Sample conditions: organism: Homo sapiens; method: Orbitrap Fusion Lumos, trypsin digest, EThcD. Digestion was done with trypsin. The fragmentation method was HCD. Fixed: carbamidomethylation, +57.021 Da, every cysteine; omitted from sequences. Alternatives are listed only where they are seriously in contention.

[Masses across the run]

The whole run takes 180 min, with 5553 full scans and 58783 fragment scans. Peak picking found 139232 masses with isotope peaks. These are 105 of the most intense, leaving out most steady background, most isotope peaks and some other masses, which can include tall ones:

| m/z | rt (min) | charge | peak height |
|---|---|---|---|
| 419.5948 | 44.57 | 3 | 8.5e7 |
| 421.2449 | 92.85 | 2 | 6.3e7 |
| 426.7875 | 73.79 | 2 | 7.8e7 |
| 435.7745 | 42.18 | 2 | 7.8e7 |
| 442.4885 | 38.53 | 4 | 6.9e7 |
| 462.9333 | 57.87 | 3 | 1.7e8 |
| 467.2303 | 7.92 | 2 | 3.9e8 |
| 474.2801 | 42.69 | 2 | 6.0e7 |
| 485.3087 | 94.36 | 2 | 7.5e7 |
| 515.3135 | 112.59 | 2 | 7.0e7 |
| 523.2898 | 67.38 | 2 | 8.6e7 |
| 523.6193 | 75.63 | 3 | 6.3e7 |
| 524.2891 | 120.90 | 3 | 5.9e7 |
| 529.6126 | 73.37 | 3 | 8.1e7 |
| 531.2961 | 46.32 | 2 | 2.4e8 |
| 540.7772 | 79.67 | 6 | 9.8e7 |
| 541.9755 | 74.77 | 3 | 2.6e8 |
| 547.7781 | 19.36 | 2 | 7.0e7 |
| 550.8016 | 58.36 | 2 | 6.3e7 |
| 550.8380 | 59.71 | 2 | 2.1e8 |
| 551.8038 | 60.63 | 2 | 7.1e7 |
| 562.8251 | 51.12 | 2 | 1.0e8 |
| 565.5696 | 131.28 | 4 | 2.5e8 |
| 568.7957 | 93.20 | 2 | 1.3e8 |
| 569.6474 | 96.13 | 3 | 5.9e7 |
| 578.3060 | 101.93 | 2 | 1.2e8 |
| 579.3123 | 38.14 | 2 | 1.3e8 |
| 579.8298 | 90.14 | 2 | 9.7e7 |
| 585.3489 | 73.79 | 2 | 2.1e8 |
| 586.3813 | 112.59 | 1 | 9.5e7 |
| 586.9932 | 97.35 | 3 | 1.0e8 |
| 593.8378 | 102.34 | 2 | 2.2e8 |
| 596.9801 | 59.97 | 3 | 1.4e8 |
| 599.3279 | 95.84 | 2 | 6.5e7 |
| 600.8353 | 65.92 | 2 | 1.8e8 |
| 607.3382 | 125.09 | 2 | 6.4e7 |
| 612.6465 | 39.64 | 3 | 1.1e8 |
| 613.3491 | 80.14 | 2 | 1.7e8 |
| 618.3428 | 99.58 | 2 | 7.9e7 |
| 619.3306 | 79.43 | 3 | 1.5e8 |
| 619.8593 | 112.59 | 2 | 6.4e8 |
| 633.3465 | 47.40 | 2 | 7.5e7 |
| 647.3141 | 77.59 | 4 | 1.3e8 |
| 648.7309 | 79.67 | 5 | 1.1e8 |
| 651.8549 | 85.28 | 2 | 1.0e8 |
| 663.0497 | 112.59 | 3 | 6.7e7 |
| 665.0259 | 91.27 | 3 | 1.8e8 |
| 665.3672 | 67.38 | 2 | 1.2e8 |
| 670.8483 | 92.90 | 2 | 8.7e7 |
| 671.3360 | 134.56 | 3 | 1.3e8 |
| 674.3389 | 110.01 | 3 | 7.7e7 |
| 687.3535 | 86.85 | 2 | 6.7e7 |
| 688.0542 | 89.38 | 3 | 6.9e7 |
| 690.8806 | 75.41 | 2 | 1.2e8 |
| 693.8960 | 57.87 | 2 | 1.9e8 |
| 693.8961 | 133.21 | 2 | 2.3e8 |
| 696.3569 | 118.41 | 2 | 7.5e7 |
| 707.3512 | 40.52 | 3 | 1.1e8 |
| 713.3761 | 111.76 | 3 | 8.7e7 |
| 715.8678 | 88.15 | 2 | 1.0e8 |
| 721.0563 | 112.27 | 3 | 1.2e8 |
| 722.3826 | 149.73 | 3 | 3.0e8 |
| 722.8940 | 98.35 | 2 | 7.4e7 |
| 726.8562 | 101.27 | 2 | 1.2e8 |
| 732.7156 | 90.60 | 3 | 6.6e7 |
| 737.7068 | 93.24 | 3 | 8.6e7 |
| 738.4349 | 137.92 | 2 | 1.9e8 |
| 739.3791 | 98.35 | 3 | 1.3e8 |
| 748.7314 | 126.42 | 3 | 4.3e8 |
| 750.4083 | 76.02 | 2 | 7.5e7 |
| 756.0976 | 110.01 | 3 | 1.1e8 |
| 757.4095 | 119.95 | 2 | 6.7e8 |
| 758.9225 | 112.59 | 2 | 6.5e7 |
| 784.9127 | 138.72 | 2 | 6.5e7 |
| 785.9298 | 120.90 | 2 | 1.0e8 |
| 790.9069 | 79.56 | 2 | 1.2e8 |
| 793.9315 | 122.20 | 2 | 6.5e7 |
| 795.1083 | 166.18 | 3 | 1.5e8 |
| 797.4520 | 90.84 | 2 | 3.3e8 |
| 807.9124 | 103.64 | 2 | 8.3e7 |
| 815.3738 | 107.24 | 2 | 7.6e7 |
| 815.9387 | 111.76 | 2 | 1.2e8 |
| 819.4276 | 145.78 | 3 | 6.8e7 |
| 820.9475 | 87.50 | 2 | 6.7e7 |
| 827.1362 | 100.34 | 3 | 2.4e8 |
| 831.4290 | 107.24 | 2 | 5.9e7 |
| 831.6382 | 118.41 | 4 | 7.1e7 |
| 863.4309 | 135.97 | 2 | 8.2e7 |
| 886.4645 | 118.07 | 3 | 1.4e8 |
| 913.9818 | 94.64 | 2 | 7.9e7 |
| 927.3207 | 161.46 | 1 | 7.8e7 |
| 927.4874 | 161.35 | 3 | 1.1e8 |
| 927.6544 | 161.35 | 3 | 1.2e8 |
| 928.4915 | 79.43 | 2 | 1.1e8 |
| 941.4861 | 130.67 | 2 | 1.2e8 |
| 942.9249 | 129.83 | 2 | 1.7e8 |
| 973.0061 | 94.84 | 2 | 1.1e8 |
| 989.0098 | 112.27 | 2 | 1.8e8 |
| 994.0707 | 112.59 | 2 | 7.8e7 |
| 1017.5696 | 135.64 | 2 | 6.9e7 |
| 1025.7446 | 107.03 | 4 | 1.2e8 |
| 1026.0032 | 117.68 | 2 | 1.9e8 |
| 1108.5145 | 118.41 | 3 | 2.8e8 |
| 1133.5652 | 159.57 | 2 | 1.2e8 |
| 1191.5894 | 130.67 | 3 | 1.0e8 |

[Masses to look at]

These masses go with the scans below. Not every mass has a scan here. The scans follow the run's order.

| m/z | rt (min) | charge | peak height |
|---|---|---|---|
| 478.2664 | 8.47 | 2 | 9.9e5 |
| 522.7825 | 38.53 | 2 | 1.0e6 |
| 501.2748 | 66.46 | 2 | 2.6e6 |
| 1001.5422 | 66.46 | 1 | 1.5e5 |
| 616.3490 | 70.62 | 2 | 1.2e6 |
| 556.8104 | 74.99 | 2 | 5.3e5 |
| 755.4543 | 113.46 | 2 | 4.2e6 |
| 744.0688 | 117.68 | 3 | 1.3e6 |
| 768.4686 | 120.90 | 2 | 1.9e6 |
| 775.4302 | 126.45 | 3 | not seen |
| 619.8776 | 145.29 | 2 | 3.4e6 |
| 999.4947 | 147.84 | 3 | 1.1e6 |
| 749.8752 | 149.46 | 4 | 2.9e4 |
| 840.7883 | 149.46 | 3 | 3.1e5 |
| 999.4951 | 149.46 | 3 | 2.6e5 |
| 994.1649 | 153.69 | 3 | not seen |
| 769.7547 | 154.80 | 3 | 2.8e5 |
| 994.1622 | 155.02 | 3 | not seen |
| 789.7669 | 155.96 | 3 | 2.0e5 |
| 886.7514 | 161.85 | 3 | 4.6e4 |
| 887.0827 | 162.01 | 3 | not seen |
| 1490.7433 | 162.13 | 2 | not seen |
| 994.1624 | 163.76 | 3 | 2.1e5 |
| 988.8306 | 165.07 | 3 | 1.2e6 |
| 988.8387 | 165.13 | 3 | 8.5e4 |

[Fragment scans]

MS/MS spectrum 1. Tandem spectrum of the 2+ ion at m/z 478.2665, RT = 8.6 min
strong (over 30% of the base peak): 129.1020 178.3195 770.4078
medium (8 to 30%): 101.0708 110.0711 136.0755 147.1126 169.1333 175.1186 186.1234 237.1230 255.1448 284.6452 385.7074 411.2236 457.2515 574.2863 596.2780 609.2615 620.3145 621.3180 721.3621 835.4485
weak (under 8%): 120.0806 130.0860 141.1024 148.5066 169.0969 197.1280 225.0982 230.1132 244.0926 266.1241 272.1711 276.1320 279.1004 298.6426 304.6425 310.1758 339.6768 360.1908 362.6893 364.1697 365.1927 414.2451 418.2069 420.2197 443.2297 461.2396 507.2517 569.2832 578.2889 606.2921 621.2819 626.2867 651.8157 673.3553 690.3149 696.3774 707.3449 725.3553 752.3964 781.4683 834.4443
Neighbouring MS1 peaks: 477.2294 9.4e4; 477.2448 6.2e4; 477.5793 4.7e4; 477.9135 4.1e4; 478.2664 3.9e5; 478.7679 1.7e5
Hits: {"GKPVYTYK": 0.98}
Fragment matches: 129.10 -> y1-H2O, 130.09 -> y1-NH3, 136.08 -> Imm-Y, 147.11 -> y1, 169.10 -> b2-NH3, 186.12 -> b2, 310.18 -> y2, 360.19 -> internal PVY, 385.71 -> y6++, 411.22 -> y3, 461.24 -> internal PVYT, 574.29 -> y4, 673.36 -> y5, 752.40 -> y6-H2O, 770.41 -> y6

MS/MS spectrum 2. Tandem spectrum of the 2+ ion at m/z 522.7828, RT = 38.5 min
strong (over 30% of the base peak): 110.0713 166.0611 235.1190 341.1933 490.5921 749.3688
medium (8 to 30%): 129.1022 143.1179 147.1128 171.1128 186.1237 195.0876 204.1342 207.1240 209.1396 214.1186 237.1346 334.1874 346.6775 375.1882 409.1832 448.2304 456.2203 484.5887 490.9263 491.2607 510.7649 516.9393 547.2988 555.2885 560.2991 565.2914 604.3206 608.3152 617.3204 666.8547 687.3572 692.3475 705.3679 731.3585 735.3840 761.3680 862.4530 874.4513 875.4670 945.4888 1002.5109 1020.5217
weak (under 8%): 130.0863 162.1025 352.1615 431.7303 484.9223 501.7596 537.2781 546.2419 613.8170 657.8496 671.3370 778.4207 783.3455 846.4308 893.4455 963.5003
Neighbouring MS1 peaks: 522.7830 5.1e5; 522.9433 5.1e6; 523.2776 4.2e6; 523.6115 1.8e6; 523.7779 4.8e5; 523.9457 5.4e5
Hits: {"VALNEELEK": 0.75, "something unlisted": 0.25}
Fragment matches: 129.10 -> y1-H2O, 130.09 -> y1-NH3, 143.12 -> a2, 147.11 -> y1, 171.11 -> b2, 761.37 -> y6, 874.45 -> y7, 945.49 -> y8

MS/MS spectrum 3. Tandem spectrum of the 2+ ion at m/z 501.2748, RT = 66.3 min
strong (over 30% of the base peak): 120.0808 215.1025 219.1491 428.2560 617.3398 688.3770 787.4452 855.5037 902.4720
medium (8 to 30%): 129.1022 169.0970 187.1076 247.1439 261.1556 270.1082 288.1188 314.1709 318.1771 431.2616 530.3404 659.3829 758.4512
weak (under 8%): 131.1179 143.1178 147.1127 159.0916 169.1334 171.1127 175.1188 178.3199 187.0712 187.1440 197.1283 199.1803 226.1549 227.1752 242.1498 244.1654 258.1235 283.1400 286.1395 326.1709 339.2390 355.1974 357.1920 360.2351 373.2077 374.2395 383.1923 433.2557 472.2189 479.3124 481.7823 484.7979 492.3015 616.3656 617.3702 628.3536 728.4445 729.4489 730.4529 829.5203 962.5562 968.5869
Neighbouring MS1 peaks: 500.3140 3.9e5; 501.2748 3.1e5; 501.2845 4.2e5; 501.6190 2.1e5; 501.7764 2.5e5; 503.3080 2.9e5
Hits: {"VDVAWLGNK": 0.99}
Fragment matches: 129.10 -> y1-H2O, 147.11 -> y1, 159.09 -> Imm-W, 187.11 -> a2, 215.10 -> b2, 261.16 -> y2, 286.14 -> internal DVA, 314.17 -> b3, 318.18 -> y3, 357.19 -> internal VAW, 431.26 -> y4, 472.22 -> internal DVAW, 617.34 -> y5, 688.38 -> y6, 787.45 -> y7, 902.47 -> y8
Likely co-fragmented peptide: FVADTLPVEVAGKR, charge 3, m/z 501.28; its peaks: 175.12 -> y1, 247.14 -> b2, 360.24 -> y3, 530.34 -> y5, 659.38 -> y6, 758.45 -> y7, 855.50 -> y8, 968.59 -> y9

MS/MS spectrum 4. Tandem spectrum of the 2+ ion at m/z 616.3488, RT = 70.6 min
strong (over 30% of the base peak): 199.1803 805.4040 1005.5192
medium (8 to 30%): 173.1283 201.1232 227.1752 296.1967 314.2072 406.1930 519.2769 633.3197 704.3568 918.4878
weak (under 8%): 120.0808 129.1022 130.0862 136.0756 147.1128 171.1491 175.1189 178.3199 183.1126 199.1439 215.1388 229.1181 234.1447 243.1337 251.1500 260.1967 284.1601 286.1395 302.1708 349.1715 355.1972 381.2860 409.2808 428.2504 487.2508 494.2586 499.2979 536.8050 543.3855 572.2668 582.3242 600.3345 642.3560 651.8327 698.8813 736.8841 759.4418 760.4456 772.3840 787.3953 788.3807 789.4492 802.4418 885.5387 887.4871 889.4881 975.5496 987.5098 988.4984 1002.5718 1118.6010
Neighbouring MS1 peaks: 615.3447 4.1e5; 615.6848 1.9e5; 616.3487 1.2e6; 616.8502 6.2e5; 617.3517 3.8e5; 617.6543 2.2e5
Hits: {"LISITANLGDSK": 0.75, "LLSITANLGDSK": 0.25}
The I/L forms fit the peaks equally well.
Fragment matches for the first candidate: 129.10 -> y1-H2O, 130.09 -> y1-NH3, 147.11 -> y1, 173.13 -> internal IS-CO, 183.11 -> internal IS-H2O, 199.18 -> a2, 201.12 -> internal IS, 215.14 -> internal IT, 227.18 -> b2, 234.14 -> y2, 284.16 -> internal SIT-H2O, 286.14 -> internal LGD, 296.20 -> b3-H2O, 302.17 -> internal SIT, 314.21 -> b3, 349.17 -> y3, 406.19 -> y4, 409.28 -> b4-H2O, 494.26 -> y10-H2O++, 519.28 -> y5, 633.32 -> y6, 704.36 -> y7, 787.40 -> y8-H2O, 788.38 -> y8-NH3, 805.40 -> y8, 918.49 -> y9, 987.51 -> y10-H2O, 988.50 -> y10-NH3, 1005.52 -> y10, 1118.60 -> y11

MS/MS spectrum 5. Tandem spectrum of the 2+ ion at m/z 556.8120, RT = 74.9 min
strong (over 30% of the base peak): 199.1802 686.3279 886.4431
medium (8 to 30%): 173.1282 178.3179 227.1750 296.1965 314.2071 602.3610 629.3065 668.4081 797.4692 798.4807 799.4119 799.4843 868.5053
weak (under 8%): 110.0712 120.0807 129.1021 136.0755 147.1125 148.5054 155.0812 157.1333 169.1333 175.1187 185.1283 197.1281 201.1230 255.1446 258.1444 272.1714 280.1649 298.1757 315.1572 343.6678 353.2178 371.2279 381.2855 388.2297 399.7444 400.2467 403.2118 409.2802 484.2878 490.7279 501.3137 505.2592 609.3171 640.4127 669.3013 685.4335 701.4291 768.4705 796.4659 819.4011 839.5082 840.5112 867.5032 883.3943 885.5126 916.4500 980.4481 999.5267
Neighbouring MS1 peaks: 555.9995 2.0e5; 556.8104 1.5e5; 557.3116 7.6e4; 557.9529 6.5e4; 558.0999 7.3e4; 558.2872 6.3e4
Hits: {"LISIGPEMPR": 0.99}
Fragment matches: 155.08 -> internal GP, 173.13 -> internal IS-CO, 175.12 -> y1, 199.18 -> a2, 201.12 -> internal IS, 227.18 -> b2, 255.14 -> y2-NH3, 258.14 -> internal SIG, 272.17 -> y2, 296.20 -> b3-H2O, 314.21 -> b3, 315.16 -> y5++, 343.67 -> y6++, 371.23 -> internal ISIG, 403.21 -> y3, 409.28 -> b4-H2O, 629.31 -> y5, 669.30 -> y6-NH3, 686.33 -> y6, 799.41 -> y7, 886.44 -> y8, 999.53 -> y9

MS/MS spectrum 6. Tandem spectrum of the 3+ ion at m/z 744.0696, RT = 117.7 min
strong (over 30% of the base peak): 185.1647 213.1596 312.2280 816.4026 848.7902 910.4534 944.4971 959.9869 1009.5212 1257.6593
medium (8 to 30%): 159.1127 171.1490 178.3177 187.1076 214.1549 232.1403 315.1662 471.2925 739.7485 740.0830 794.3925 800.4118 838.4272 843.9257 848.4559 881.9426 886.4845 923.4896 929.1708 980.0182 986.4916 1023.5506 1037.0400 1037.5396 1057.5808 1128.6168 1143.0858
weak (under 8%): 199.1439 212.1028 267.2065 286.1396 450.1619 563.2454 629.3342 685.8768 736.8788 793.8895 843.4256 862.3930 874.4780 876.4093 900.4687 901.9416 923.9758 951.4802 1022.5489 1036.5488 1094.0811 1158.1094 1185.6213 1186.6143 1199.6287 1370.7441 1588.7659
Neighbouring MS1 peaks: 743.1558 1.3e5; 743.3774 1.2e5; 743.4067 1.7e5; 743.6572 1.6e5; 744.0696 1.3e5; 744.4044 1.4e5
Hits: {"VLVVGYDNIEAIKPMLQDGR": 0.99}
Fragment matches: 171.15 -> internal VV-CO, 185.16 -> a2, 199.14 -> internal VV, 213.16 -> b2, 232.14 -> y2, 312.23 -> b3, 450.16 -> internal GYDN, 629.33 -> y11++, 685.88 -> y12++, 800.41 -> y14++, 816.40 -> y7, 843.43 -> b8-NH3, 881.94 -> y15++, 901.94 -> y16-NH3++, 910.45 -> y16++, 944.50 -> y8, 951.48 -> y17-NH3++, 959.99 -> y17++, 1009.52 -> y18++, 1057.58 -> y9, 1128.62 -> y10, 1257.66 -> y11, 1370.74 -> y12

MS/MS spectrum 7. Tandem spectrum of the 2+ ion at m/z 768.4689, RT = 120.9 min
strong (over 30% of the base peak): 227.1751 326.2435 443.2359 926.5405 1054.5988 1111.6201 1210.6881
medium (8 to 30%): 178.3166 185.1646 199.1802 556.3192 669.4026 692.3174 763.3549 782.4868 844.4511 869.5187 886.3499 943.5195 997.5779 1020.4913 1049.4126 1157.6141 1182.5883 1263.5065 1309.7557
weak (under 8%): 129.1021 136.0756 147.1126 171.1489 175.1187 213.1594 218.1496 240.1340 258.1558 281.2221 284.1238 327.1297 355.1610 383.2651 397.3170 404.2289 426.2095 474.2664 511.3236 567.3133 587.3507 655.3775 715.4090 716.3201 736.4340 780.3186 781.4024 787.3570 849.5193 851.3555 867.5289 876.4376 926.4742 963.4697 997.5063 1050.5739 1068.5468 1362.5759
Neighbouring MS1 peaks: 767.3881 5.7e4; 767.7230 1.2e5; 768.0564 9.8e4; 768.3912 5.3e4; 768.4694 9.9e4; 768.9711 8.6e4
Hits: {"LLVVGGAGSLLLPGGGR": 0.99}
Fragment matches: 175.12 -> y1, 185.16 -> internal LV-CO, 199.18 -> a2, 213.16 -> internal LV, 227.18 -> b2, 326.24 -> b3, 426.21 -> y5-NH3, 443.24 -> y5, 556.32 -> y6, 655.38 -> y15++, 669.40 -> y7, 736.43 -> b9-H2O, 782.49 -> y8, 849.52 -> b10-H2O, 867.53 -> b10, 869.52 -> y9, 926.54 -> y10, 997.58 -> y11, 1054.60 -> y12, 1111.62 -> y13, 1210.69 -> y14, 1309.76 -> y15

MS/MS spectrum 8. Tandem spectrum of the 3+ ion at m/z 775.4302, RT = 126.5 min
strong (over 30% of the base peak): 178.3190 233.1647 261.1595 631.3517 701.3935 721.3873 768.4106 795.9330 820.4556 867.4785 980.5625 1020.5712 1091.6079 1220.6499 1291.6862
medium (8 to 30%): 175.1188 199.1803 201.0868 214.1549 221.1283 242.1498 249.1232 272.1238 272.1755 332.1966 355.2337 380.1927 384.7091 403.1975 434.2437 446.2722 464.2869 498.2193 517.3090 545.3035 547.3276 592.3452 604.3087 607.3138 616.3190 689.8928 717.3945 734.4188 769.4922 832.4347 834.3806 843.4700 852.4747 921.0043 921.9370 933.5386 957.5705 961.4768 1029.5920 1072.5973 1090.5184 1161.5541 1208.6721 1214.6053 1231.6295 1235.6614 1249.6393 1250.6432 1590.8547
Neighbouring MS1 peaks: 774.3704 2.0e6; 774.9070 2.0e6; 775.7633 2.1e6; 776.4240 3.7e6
Hits: {"QLIEHLPDGLDILVHNAGITR": 0.99}
Fragment matches: 175.12 -> y1, 214.15 -> a2, 242.15 -> b2, 355.23 -> b3, 380.19 -> internal IEH, 384.71 -> y7++, 434.24 -> y8++, 446.27 -> y4, 498.22 -> internal PDGLD, 517.31 -> y5, 547.33 -> y10++, 604.31 -> b5-NH3, 607.31 -> b11-H2O++, 616.32 -> b11++, 631.35 -> y6, 689.89 -> y13++, 717.39 -> b6-NH3, 734.42 -> b6, 768.41 -> y7, 795.93 -> y15++, 843.47 -> y16-H2O++, 852.47 -> y16++, 867.48 -> y8, 921.00 -> y17++, 980.56 -> y9, 1208.67 -> y11, 1214.61 -> b11-NH3, 1231.63 -> b11, 1590.85 -> y15
Likely co-fragmented peptide: FLAEASLVEQAFVK, charge 2, m/z 776.43; its peaks: 261.16 -> b2, 332.20 -> b3, 464.29 -> y4, 592.35 -> y5, 721.39 -> y6, 820.46 -> y7, 933.54 -> y8, 1020.57 -> y9, 1091.61 -> y10, 1220.65 -> y11, 1291.69 -> y12

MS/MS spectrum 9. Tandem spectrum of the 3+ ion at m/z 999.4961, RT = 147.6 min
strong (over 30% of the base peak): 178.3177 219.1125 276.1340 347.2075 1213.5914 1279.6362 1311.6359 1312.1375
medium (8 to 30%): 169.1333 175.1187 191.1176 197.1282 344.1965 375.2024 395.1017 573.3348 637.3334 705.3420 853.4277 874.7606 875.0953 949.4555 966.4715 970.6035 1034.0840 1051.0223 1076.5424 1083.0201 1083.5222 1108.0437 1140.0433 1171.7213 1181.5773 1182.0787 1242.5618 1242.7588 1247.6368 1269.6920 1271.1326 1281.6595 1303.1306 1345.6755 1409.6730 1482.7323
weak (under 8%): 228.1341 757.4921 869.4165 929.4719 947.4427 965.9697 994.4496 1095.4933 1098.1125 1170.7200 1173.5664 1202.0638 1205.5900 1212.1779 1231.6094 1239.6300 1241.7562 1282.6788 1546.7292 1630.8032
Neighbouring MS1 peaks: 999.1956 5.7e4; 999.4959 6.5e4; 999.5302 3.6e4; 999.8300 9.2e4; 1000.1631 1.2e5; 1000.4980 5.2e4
Hits: {"FAGVPVFNGLTAEFHPTQM(ox)IADTLTM(ox)R": 0.90}
Fragment matches: 175.12 -> y1, 191.12 -> a2, 219.11 -> b2, 228.13 -> internal AGV, 276.13 -> b3, 344.20 -> internal PVF, 347.21 -> a4, 375.20 -> b4, 573.33 -> y5-CH4SO, 637.33 -> y5, 705.34 -> y12++, 947.44 -> y16++, 1051.02 -> y19-CH4SO++, 1083.02 -> y19++, 1083.52 -> y9, 1108.04 -> y20-CH4SO++, 1140.04 -> y20++, 1279.64 -> y23-CH4SO++, 1303.13 -> y23-NH3++, 1311.64 -> y23++, 1312.14 -> y23++ isotope, 1345.68 -> y12-CH4SO, 1409.67 -> y12, 1482.73 -> y13-CH4SO, 1546.73 -> y13

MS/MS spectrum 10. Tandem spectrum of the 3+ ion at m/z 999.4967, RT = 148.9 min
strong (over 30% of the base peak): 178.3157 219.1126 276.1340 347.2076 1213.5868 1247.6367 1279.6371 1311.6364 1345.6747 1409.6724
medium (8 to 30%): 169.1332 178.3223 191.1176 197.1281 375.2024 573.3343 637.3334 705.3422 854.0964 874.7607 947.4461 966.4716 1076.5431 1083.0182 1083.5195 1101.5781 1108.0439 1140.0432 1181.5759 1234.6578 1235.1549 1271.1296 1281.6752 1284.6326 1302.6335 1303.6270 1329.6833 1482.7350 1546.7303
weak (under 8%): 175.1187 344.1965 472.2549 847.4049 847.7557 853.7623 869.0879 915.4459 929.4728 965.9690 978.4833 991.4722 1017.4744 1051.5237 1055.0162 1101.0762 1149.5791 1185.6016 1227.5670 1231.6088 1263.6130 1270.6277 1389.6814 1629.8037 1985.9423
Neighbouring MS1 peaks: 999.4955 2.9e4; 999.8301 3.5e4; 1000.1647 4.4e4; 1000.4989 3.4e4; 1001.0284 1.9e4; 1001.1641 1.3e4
The same precursor as scan 9. Recurring here: scan 9's y9, y12, y12++, y13, y16++, y19++, y20++ and y23++.
Hits: {"FAGVPVFNGLTAEFHPTQM(ox)IADTLTM(ox)R": 0.99}
Fragment matches: 175.12 -> y1, 191.12 -> a2, 219.11 -> b2, 276.13 -> b3, 344.20 -> internal PVF, 347.21 -> a4, 375.20 -> b4, 472.25 -> b5, 573.33 -> y5-CH4SO, 637.33 -> y5, 705.34 -> y12++, 847.40 -> y14++, 915.45 -> y16-CH4SO++, 947.45 -> y16++, 1083.02 -> y19++, 1083.52 -> y9, 1108.04 -> y20-CH4SO++, 1140.04 -> y20++, 1181.58 -> y21-CH4SO++, 1213.59 -> y21++, 1279.64 -> y23-CH4SO++, 1302.63 -> y23-H2O++, 1311.64 -> y23++, 1345.67 -> y12-CH4SO, 1389.68 -> y25++, 1409.67 -> y12, 1482.74 -> y13-CH4SO, 1546.73 -> y13, 1629.80 -> y14-CH4SO

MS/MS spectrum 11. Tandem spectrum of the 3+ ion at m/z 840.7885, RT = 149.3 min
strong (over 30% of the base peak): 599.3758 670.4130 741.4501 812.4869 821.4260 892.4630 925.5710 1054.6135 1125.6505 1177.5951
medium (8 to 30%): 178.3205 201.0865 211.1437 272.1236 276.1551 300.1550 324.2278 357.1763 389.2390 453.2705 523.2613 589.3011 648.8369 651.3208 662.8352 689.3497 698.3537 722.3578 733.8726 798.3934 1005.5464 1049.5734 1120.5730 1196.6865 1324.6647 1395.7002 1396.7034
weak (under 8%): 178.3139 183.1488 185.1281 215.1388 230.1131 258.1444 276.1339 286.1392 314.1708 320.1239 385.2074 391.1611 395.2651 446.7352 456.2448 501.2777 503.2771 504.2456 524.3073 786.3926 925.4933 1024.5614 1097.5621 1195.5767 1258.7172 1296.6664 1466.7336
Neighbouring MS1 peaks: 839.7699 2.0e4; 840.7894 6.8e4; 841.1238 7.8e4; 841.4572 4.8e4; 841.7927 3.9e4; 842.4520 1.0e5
Hits: {"SANHLQAVALDGFAAELAAAPLLEK": 0.99}
Fragment matches: 183.15 -> internal PL-CO, 185.13 -> internal AL, 201.09 -> internal AE, 211.14 -> internal PL, 258.14 -> y2-H2O, 272.12 -> internal AAE, 276.13 -> internal GFA, 276.16 -> y2, 286.14 -> internal LDG, 300.16 -> internal ALD, 314.17 -> internal AEL, 320.12 -> internal DGF, 324.23 -> internal PLL, 357.18 -> internal ALDG, 385.21 -> internal AAEL, 389.24 -> y3, 391.16 -> internal DGFA, 395.27 -> internal APLL, 446.74 -> b9++, 453.27 -> internal PLLE, 503.28 -> b10++, 523.26 -> b5, 589.30 -> b12++, 599.38 -> y5, 651.32 -> b6, 662.84 -> b13++, 670.41 -> y6, 689.35 -> b14-H2O++, 698.35 -> b14++, 722.36 -> b7, 733.87 -> b15++, 741.45 -> y7, 798.39 -> b16++, 812.49 -> y8, 821.43 -> b8, 892.46 -> b9, 925.57 -> y9, 1005.55 -> b10, 1054.61 -> y10, 1120.57 -> b11, 1125.65 -> y11, 1177.60 -> b12, 1196.69 -> y12, 1296.67 -> a13, 1324.66 -> b13, 1395.70 -> b14, 1396.70 -> b14 isotope, 1466.73 -> b15

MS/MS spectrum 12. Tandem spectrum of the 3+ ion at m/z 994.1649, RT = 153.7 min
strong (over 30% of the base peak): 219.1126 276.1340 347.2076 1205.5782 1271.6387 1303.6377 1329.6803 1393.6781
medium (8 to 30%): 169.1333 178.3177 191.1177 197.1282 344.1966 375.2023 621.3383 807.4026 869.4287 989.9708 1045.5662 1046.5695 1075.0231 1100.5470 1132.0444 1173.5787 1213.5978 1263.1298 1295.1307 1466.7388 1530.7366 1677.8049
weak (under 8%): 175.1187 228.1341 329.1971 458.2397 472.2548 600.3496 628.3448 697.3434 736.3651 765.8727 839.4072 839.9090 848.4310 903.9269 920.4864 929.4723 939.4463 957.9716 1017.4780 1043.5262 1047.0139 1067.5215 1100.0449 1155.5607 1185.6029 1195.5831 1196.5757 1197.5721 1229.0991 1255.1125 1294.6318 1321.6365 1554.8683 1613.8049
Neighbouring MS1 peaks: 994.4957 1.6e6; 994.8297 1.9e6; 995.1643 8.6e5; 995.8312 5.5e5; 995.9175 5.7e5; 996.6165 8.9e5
Relative to scan 9, the neutral mass is about 15.99 Da lighter. Recurring here: scan 9's b2, b3, b4 and y1. Moved by the same mass, divided by the ion's charge: that scan's y5 to 621.34, y9 to 1067.52, y12 to 1393.68, y12++ to 697.34, y13 to 1530.74.
Hits: {"FAGVPVFNGLTAEFHPTQM(ox)IADTLTMR": 0.99}
Fragment matches: 169.13 -> internal VP-CO, 175.12 -> y1, 191.12 -> a2, 197.13 -> internal VP, 219.11 -> b2, 228.13 -> internal AGV, 276.13 -> b3, 344.20 -> internal PVF, 347.21 -> a4, 375.20 -> b4, 458.24 -> internal PVFN, 472.25 -> b5, 621.34 -> y5, 628.34 -> internal PVFNGL, 697.34 -> y12++, 736.37 -> y6, 765.87 -> y13++, 807.40 -> y7, 839.41 -> y14++, 839.91 -> y14++ isotope, 903.93 -> y15++, 920.49 -> y8, 939.45 -> y16++, 957.97 -> y17-CH4SO++, 989.97 -> y17++, 1067.52 -> y9, 1075.02 -> y19++, 1100.04 -> y20-CH4SO++, 1100.55 -> y20-CH4SO++ isotope, 1132.04 -> y20++, 1173.58 -> y21-CH4SO++, 1195.58 -> y10, 1196.58 -> y21-H2O++, 1205.58 -> y21++, 1255.11 -> y22++, 1271.64 -> y23-CH4SO++, 1294.63 -> y23-H2O++, 1295.13 -> y23-NH3++, 1303.64 -> y23++, 1329.68 -> y12-CH4SO, 1393.68 -> y12, 1466.74 -> y13-CH4SO, 1530.74 -> y13, 1613.80 -> y14-CH4SO, 1677.80 -> y14

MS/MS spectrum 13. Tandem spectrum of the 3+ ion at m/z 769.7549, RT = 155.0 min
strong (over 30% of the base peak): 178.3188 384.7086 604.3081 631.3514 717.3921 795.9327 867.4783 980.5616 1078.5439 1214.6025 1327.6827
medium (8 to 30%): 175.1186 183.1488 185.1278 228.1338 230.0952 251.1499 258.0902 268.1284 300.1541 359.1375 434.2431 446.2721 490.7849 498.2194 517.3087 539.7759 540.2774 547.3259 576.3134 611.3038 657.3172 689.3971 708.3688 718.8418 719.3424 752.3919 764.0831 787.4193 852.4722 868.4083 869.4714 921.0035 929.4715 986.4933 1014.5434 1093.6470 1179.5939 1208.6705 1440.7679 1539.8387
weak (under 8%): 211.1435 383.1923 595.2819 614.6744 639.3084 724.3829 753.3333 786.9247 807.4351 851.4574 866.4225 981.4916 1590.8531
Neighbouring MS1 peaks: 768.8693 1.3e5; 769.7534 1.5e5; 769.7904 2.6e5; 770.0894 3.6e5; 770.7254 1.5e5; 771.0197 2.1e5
Against scan 8, the neutral mass is about 17.03 Da lighter. Shared peaks include that scan's y8++, y9, y10++, y11, y15, y15++, y16++ and y17++. Moved by the same mass: scan 8's b6 to 717.39, b11 to 1214.60.
Hits: {"(pyro)-QLIEHLPDGLDILVHNAGITR": 0.99}
Fragment matches: 175.12 -> y1, 183.15 -> internal LP-CO, 211.14 -> internal LP, 251.15 -> internal HL, 383.19 -> internal LPDG, 384.71 -> y7++, 434.24 -> y8++, 446.27 -> y4, 490.78 -> y9++, 498.22 -> internal PDGLD, 517.31 -> y5, 547.33 -> y10++, 576.31 -> a5, 604.31 -> b5, 611.30 -> internal PDGLDI, 631.35 -> y6, 689.40 -> a6, 717.39 -> b6, 764.08 -> precursor-NH3+++, 786.92 -> y15-H2O++, 787.42 -> y15-NH3++, 795.93 -> y15++, 852.47 -> y16++, 867.48 -> y8, 921.00 -> y17++, 929.47 -> b8, 980.56 -> y9, 986.49 -> b9, 1093.65 -> y10, 1208.67 -> y11, 1214.60 -> b11, 1327.68 -> b12, 1440.77 -> b13, 1539.84 -> b14, 1590.85 -> y15

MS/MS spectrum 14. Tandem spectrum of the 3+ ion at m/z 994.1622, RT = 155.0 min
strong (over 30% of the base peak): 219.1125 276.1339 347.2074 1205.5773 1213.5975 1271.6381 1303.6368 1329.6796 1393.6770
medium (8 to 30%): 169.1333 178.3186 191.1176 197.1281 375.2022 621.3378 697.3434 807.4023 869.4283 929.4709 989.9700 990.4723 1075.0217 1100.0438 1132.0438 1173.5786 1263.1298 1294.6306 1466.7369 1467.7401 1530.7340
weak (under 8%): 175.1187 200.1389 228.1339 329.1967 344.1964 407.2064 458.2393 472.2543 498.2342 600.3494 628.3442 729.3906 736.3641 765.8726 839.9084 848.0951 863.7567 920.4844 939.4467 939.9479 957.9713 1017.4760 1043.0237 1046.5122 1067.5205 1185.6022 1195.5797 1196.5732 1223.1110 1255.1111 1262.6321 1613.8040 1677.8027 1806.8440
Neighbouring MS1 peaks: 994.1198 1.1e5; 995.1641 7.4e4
The same precursor as scan 12. The peaks in common include that scan's y14, y16++, y17++, y19++, y20++, y21++, y22++ and y23++.
Hits: {"FAGVPVFNGLTAEFHPTQM(ox)IADTLTMR": 0.99}
Fragment matches: 169.13 -> internal VP-CO, 175.12 -> y1, 191.12 -> a2, 197.13 -> internal VP, 219.11 -> b2, 228.13 -> internal AGV, 276.13 -> b3, 344.20 -> internal PVF, 347.21 -> a4, 375.20 -> b4, 407.21 -> y3, 458.24 -> internal PVFN, 472.25 -> b5, 621.34 -> y5, 628.34 -> internal PVFNGL, 697.34 -> y12++, 736.36 -> y6, 765.87 -> y13++, 807.40 -> y7, 920.48 -> y8, 939.45 -> y16++, 939.95 -> y16++ isotope, 957.97 -> y17-CH4SO++, 989.97 -> y17++, 990.47 -> y17++ isotope, 1043.02 -> y19-CH4SO++, 1046.51 -> y18++, 1067.52 -> y9, 1075.02 -> y19++, 1100.04 -> y20-CH4SO++, 1132.04 -> y20++, 1173.58 -> y21-CH4SO++, 1195.58 -> y10, 1196.57 -> y21-H2O++, 1205.58 -> y21++, 1223.11 -> y22-CH4SO++, 1255.11 -> y22++, 1271.64 -> y23-CH4SO++, 1294.63 -> y23-H2O++, 1303.64 -> y23++, 1329.68 -> y12-CH4SO, 1393.68 -> y12, 1466.74 -> y13-CH4SO, 1467.74 -> y13-CH4SO isotope, 1530.73 -> y13, 1613.80 -> y14-CH4SO, 1677.80 -> y14, 1806.84 -> y15

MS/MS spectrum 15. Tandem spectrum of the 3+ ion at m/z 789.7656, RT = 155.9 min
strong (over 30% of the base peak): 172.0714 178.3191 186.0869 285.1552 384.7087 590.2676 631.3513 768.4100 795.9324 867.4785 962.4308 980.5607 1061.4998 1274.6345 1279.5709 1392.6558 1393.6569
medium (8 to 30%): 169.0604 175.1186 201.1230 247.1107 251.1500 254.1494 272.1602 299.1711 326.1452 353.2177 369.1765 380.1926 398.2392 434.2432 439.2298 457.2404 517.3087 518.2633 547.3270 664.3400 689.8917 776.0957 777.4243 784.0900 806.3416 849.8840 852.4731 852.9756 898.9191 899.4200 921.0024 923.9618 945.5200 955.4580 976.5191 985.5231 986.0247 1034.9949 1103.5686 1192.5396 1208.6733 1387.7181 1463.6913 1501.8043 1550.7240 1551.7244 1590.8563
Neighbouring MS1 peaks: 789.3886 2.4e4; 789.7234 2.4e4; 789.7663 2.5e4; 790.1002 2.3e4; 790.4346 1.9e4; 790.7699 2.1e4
Relative to scan 8, this peptide measures about 43.01 Da heavier. The peaks in common include that scan's y9, y10++, y11, y13++, y15, y15++, y16++ and y17++. Shifted by that mass: scan 8's b2 to 285.16, b3 to 398.24, b6 to 777.42, b11 to 1274.63.
Hits: {"(carb)-QLIEHLPDGLDILVHNAGITR": 0.90}
Fragment matches: 172.07 -> b1, 175.12 -> y1, 186.09 -> internal NA, 251.15 -> internal HL, 254.15 -> internal GIT-H2O, 272.16 -> internal GIT, 285.16 -> b2, 380.19 -> internal IEH, 384.71 -> y7++, 398.24 -> b3, 434.24 -> y8++, 517.31 -> y5, 547.33 -> y10++, 631.35 -> y6, 664.34 -> b5, 689.89 -> y13++, 768.41 -> y7, 777.42 -> b6, 784.09 -> precursor-NH3+++, 795.93 -> y15++, 852.47 -> y16++, 852.98 -> y16++ isotope, 867.48 -> y8, 921.00 -> y17++, 976.52 -> y18-H2O++, 980.56 -> y9, 985.52 -> y18++, 986.02 -> y18++ isotope, 1208.67 -> y11, 1274.63 -> b11, 1387.72 -> b12, 1590.86 -> y15

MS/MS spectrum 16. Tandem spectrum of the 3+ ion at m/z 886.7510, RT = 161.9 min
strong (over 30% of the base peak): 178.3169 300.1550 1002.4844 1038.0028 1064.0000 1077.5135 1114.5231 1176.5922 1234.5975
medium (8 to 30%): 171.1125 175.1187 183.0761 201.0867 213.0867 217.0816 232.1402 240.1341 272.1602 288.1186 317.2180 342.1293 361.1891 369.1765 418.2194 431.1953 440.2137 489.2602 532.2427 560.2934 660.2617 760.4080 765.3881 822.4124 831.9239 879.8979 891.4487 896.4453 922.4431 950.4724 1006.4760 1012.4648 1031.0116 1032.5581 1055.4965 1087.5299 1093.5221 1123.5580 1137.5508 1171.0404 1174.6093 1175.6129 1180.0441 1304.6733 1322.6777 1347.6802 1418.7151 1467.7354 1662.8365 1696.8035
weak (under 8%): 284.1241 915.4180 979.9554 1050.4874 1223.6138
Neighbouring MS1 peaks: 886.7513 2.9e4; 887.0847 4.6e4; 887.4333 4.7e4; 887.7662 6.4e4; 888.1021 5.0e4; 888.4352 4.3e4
Hits: {"(ac)-SAVMTPADFNDYKVADMSLAAWGR": 0.99}
Fragment matches: 171.11 -> internal AV, 175.12 -> y1, 183.08 -> b2-H2O, 201.09 -> b2, 232.14 -> y2, 272.16 -> a3, 284.12 -> internal PAD, 300.16 -> b3, 418.22 -> y3, 431.20 -> b4, 489.26 -> y4, 532.24 -> b5, 560.29 -> y5, 660.26 -> internal PADFND, 760.41 -> y7, 891.45 -> y8, 922.44 -> y16++, 979.96 -> y17++, 1006.48 -> y9, 1055.50 -> y19-NH3++, 1064.00 -> y19++, 1077.51 -> y10, 1114.52 -> y20++, 1171.04 -> y21-H2O++, 1176.59 -> y11, 1180.04 -> y21++, 1304.67 -> y12, 1467.74 -> y13, 1696.80 -> y15

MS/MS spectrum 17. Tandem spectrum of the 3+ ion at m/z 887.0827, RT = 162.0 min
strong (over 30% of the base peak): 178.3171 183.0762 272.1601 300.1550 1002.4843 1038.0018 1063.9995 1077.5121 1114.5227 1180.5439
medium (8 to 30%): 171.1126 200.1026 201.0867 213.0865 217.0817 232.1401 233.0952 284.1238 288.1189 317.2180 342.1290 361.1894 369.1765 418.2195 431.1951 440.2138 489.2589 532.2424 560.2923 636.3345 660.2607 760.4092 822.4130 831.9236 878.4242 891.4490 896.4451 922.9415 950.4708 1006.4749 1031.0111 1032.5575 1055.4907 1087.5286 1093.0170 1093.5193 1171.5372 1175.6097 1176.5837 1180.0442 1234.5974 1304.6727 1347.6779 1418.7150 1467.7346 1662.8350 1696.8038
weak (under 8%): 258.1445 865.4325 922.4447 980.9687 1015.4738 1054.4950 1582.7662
Hits: unidentified

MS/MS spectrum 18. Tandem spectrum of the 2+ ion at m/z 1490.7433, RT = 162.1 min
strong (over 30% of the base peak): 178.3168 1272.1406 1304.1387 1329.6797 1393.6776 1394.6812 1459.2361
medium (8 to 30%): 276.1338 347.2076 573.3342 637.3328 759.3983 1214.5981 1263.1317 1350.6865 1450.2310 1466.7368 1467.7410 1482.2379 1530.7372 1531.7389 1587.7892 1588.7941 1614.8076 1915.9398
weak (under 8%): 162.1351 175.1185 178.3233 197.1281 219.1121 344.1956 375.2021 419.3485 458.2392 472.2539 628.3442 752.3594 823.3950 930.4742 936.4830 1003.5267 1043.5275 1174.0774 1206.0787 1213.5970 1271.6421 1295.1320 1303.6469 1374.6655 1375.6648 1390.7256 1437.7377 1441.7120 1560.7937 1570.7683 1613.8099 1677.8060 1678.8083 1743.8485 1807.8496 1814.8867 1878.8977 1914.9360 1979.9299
Same neutral mass as scan 12, at another charge, but 8 min later. A modification may sit on another residue here, which would move the fragments between the two sites. The peaks in common include scan 12's b2, b3, b4, b5, y1, y12, y13 and y14.
Hits: {"FAGVPVFNGLTAEFHPTQMIADTLTM(ox)R": 0.90}
Fragment matches: 175.12 -> y1, 219.11 -> b2, 276.13 -> b3, 344.20 -> internal PVF, 347.21 -> a4, 375.20 -> b4, 458.24 -> internal PVFN, 472.25 -> b5, 573.33 -> y5-CH4SO, 628.34 -> internal PVFNGL, 637.33 -> y5, 752.36 -> y6, 759.40 -> y7-CH4SO, 823.40 -> y7, 936.48 -> y8, 1003.53 -> y9-CH4SO, 1295.13 -> y23-NH3++, 1329.68 -> y12-CH4SO, 1375.66 -> y12-H2O, 1393.68 -> y12, 1394.68 -> b26-H2O++, 1466.74 -> y13-CH4SO, 1467.74 -> y13-CH4SO isotope, 1530.74 -> y13, 1531.74 -> y13 isotope, 1570.77 -> b15-NH3, 1587.79 -> b15, 1588.79 -> b15 isotope, 1613.81 -> y14-CH4SO, 1677.81 -> y14, 1678.81 -> y14 isotope, 1914.94 -> y17-CH4SO

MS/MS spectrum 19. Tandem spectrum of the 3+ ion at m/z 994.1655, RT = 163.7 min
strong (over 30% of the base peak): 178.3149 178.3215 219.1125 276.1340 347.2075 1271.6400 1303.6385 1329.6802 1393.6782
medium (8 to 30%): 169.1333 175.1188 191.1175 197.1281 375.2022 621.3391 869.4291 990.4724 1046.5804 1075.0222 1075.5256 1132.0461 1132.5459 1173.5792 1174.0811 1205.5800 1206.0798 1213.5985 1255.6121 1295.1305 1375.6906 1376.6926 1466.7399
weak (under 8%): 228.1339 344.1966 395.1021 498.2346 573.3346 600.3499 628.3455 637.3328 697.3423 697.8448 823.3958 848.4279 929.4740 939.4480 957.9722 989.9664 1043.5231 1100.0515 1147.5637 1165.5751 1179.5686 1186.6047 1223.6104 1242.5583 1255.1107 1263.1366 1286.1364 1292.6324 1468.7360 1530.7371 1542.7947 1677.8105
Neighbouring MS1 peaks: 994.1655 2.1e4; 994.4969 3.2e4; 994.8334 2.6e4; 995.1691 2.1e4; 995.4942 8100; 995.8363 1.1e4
Same precursor as scan 12, but 10 min later. A modification may sit on another residue here, which would move the fragments between the two sites. Shared peaks include that scan's y14, y16++, y17++, y19++, y20++, y21++, y22++ and y23++.
Hits: {"FAGVPVFNGLTAEFHPTQMIADTLTM(ox)R": 0.85, "FAGVPVFNGLTAEFHPTQM(ox)IADTLTMR": 0.10}
These differ only in where the modification sits.
Fragment matches for the first candidate: 175.12 -> y1, 191.12 -> a2, 219.11 -> b2, 228.13 -> internal AGV, 276.13 -> b3, 344.20 -> internal PVF, 347.21 -> a4, 375.20 -> b4, 573.33 -> y5-CH4SO, 628.35 -> internal PVFNGL, 637.33 -> y5, 697.34 -> y12++, 697.84 -> y12++ isotope, 823.40 -> y7, 939.45 -> y16++, 957.97 -> y17-CH4SO++, 989.97 -> y17++, 990.47 -> y17++ isotope, 1075.02 -> y19++, 1075.53 -> y19++ isotope, 1100.05 -> y20-CH4SO++, 1132.05 -> y20++, 1132.55 -> y20++ isotope, 1173.58 -> y21-CH4SO++, 1174.08 -> y21-CH4SO++ isotope, 1205.58 -> y21++, 1206.08 -> y21++ isotope, 1255.11 -> y22++, 1255.61 -> y22++ isotope, 1271.64 -> y23-CH4SO++, 1295.13 -> y23-NH3++, 1303.64 -> y23++, 1329.68 -> y12-CH4SO, 1393.68 -> y12, 1466.74 -> y13-CH4SO, 1530.74 -> y13, 1677.81 -> y14

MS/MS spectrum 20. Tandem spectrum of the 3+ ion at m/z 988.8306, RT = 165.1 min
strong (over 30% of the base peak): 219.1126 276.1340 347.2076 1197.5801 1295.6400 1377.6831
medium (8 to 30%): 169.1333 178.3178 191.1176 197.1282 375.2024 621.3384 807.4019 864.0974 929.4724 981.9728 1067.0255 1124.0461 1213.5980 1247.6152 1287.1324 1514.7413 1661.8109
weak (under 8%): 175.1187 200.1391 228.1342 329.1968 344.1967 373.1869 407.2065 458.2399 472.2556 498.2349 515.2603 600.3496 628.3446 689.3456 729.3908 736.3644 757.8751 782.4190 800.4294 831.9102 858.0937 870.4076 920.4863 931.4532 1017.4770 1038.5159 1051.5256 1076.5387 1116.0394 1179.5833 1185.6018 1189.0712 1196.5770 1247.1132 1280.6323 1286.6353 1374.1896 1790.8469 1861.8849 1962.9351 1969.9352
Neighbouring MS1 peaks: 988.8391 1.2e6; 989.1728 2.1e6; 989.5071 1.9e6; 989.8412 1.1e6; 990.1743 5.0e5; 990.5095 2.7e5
Compared with scan 14, the neutral mass is about 15.99 Da lighter. Shared peaks include scan 14's b4, b5, y1, y3, y5, y6, y7 and y8. Moved by the same mass, divided by the ion's charge: scan 14's y9 to 1051.53, y10 to 1179.58, y12 to 1377.68, y12++ to 689.35, y13 to 1514.74.
Hits: {"FAGVPVFNGLTAEFHPTQMIADTLTMR": 0.99}
Fragment matches: 169.13 -> internal VP-CO, 175.12 -> y1, 191.12 -> a2, 197.13 -> internal VP, 219.11 -> b2, 228.13 -> internal AGV, 276.13 -> b3, 344.20 -> internal PVF, 347.21 -> a4, 373.19 -> internal QMI, 375.20 -> b4, 407.21 -> y3, 458.24 -> internal PVFN, 472.26 -> b5, 515.26 -> internal PVFNG, 621.34 -> y5, 628.34 -> internal PVFNGL, 689.35 -> y12++, 736.36 -> y6, 757.88 -> y13++, 807.40 -> y7, 920.49 -> y8, 931.45 -> y16++, 981.97 -> y17++, 1038.52 -> y18++, 1051.53 -> y9, 1067.03 -> y19++, 1124.05 -> y20++, 1179.58 -> y10, 1189.07 -> y21-NH3++, 1197.58 -> y21++, 1247.11 -> y22++, 1247.62 -> y22++ isotope, 1280.63 -> y11, 1286.64 -> b13-NH3, 1287.13 -> y23-NH3++, 1295.64 -> y23++, 1377.68 -> y12, 1514.74 -> y13, 1661.81 -> y14, 1790.85 -> y15, 1861.88 -> y16, 1962.94 -> y17

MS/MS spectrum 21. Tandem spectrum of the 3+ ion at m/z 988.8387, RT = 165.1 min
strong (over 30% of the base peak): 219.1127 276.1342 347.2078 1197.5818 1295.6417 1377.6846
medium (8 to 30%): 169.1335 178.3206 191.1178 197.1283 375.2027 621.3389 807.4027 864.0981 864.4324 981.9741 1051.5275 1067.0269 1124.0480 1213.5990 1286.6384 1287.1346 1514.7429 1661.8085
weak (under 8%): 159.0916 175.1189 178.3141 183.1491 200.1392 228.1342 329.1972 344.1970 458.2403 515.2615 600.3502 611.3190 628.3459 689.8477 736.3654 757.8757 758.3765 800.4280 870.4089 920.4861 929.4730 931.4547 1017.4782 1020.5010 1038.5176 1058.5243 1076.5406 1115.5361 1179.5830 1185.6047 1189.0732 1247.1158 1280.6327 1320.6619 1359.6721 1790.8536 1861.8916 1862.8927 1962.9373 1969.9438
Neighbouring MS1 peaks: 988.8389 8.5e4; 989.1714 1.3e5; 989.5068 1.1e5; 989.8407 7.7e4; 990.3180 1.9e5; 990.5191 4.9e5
Same precursor as scan 20 and at about the same time. Shared peaks include scan 20's y17, y17++, y18++, y19++, y20++, y21++, y22++ and y23++.
Hits: {"FAGVPVFNGLTAEFHPTQMIADTLTMR": 0.90}
Fragment matches: 169.13 -> internal VP-CO, 175.12 -> y1, 191.12 -> a2, 197.13 -> internal VP, 219.11 -> b2, 228.13 -> internal AGV, 276.13 -> b3, 344.20 -> internal PVF, 347.21 -> a4, 375.20 -> b4, 458.24 -> internal PVFN, 515.26 -> internal PVFNG, 621.34 -> y5, 628.35 -> internal PVFNGL, 736.37 -> y6, 757.88 -> y13++, 758.38 -> y13++ isotope, 807.40 -> y7, 920.49 -> y8, 931.45 -> y16++, 981.97 -> y17++, 1038.52 -> y18++, 1051.53 -> y9, 1067.03 -> y19++, 1115.54 -> y20-NH3++, 1124.05 -> y20++, 1179.58 -> y10, 1189.07 -> y21-NH3++, 1197.58 -> y21++, 1247.12 -> y22++, 1280.63 -> y11, 1286.64 -> b13-NH3, 1287.13 -> y23-NH3++, 1295.64 -> y23++, 1359.67 -> y12-H2O, 1377.68 -> y12, 1514.74 -> y13, 1661.81 -> y14, 1790.85 -> y15, 1861.89 -> y16, 1862.89 -> y16 isotope, 1962.94 -> y17

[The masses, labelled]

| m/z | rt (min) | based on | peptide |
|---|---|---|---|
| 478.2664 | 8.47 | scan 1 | GKPVYTYK |
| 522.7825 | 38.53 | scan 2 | VALNEELEK (uncertain) |
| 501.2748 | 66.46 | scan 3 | VDVAWLGNK |
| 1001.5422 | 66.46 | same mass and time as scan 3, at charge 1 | VDVAWLGNK |
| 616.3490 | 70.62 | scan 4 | LISITANLGDSK (I or L uncertain) |
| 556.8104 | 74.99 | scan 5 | LISIGPEMPR |
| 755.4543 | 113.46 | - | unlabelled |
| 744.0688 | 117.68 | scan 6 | VLVVGYDNIEAIKPMLQDGR |
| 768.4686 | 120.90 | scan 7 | LLVVGGAGSLLLPGGGR |
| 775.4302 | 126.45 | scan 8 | QLIEHLPDGLDILVHNAGITR |
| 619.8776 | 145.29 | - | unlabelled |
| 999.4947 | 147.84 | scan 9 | FAGVPVFNGLTAEFHPTQM(ox)IADTLTM(ox)R |
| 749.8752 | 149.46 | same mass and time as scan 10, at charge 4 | FAGVPVFNGLTAEFHPTQM(ox)IADTLTM(ox)R |
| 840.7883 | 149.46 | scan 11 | SANHLQAVALDGFAAELAAAPLLEK |
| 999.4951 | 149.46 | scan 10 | FAGVPVFNGLTAEFHPTQM(ox)IADTLTM(ox)R |
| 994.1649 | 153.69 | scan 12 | FAGVPVFNGLTAEFHPTQM(ox)IADTLTMR |
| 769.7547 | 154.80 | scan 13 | (pyro)-QLIEHLPDGLDILVHNAGITR |
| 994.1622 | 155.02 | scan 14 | FAGVPVFNGLTAEFHPTQM(ox)IADTLTMR |
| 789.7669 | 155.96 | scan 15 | (carb)-QLIEHLPDGLDILVHNAGITR |
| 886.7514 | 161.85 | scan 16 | (ac)-SAVMTPADFNDYKVADMSLAAWGR |
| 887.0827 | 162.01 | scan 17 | unlabelled |
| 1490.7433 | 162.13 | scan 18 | FAGVPVFNGLTAEFHPTQMIADTLTM(ox)R |
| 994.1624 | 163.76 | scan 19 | FAGVPVFNGLTAEFHPTQMIADTLTM(ox)R (site uncertain) |
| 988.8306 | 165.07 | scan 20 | FAGVPVFNGLTAEFHPTQMIADTLTMR |
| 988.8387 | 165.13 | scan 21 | FAGVPVFNGLTAEFHPTQMIADTLTMR |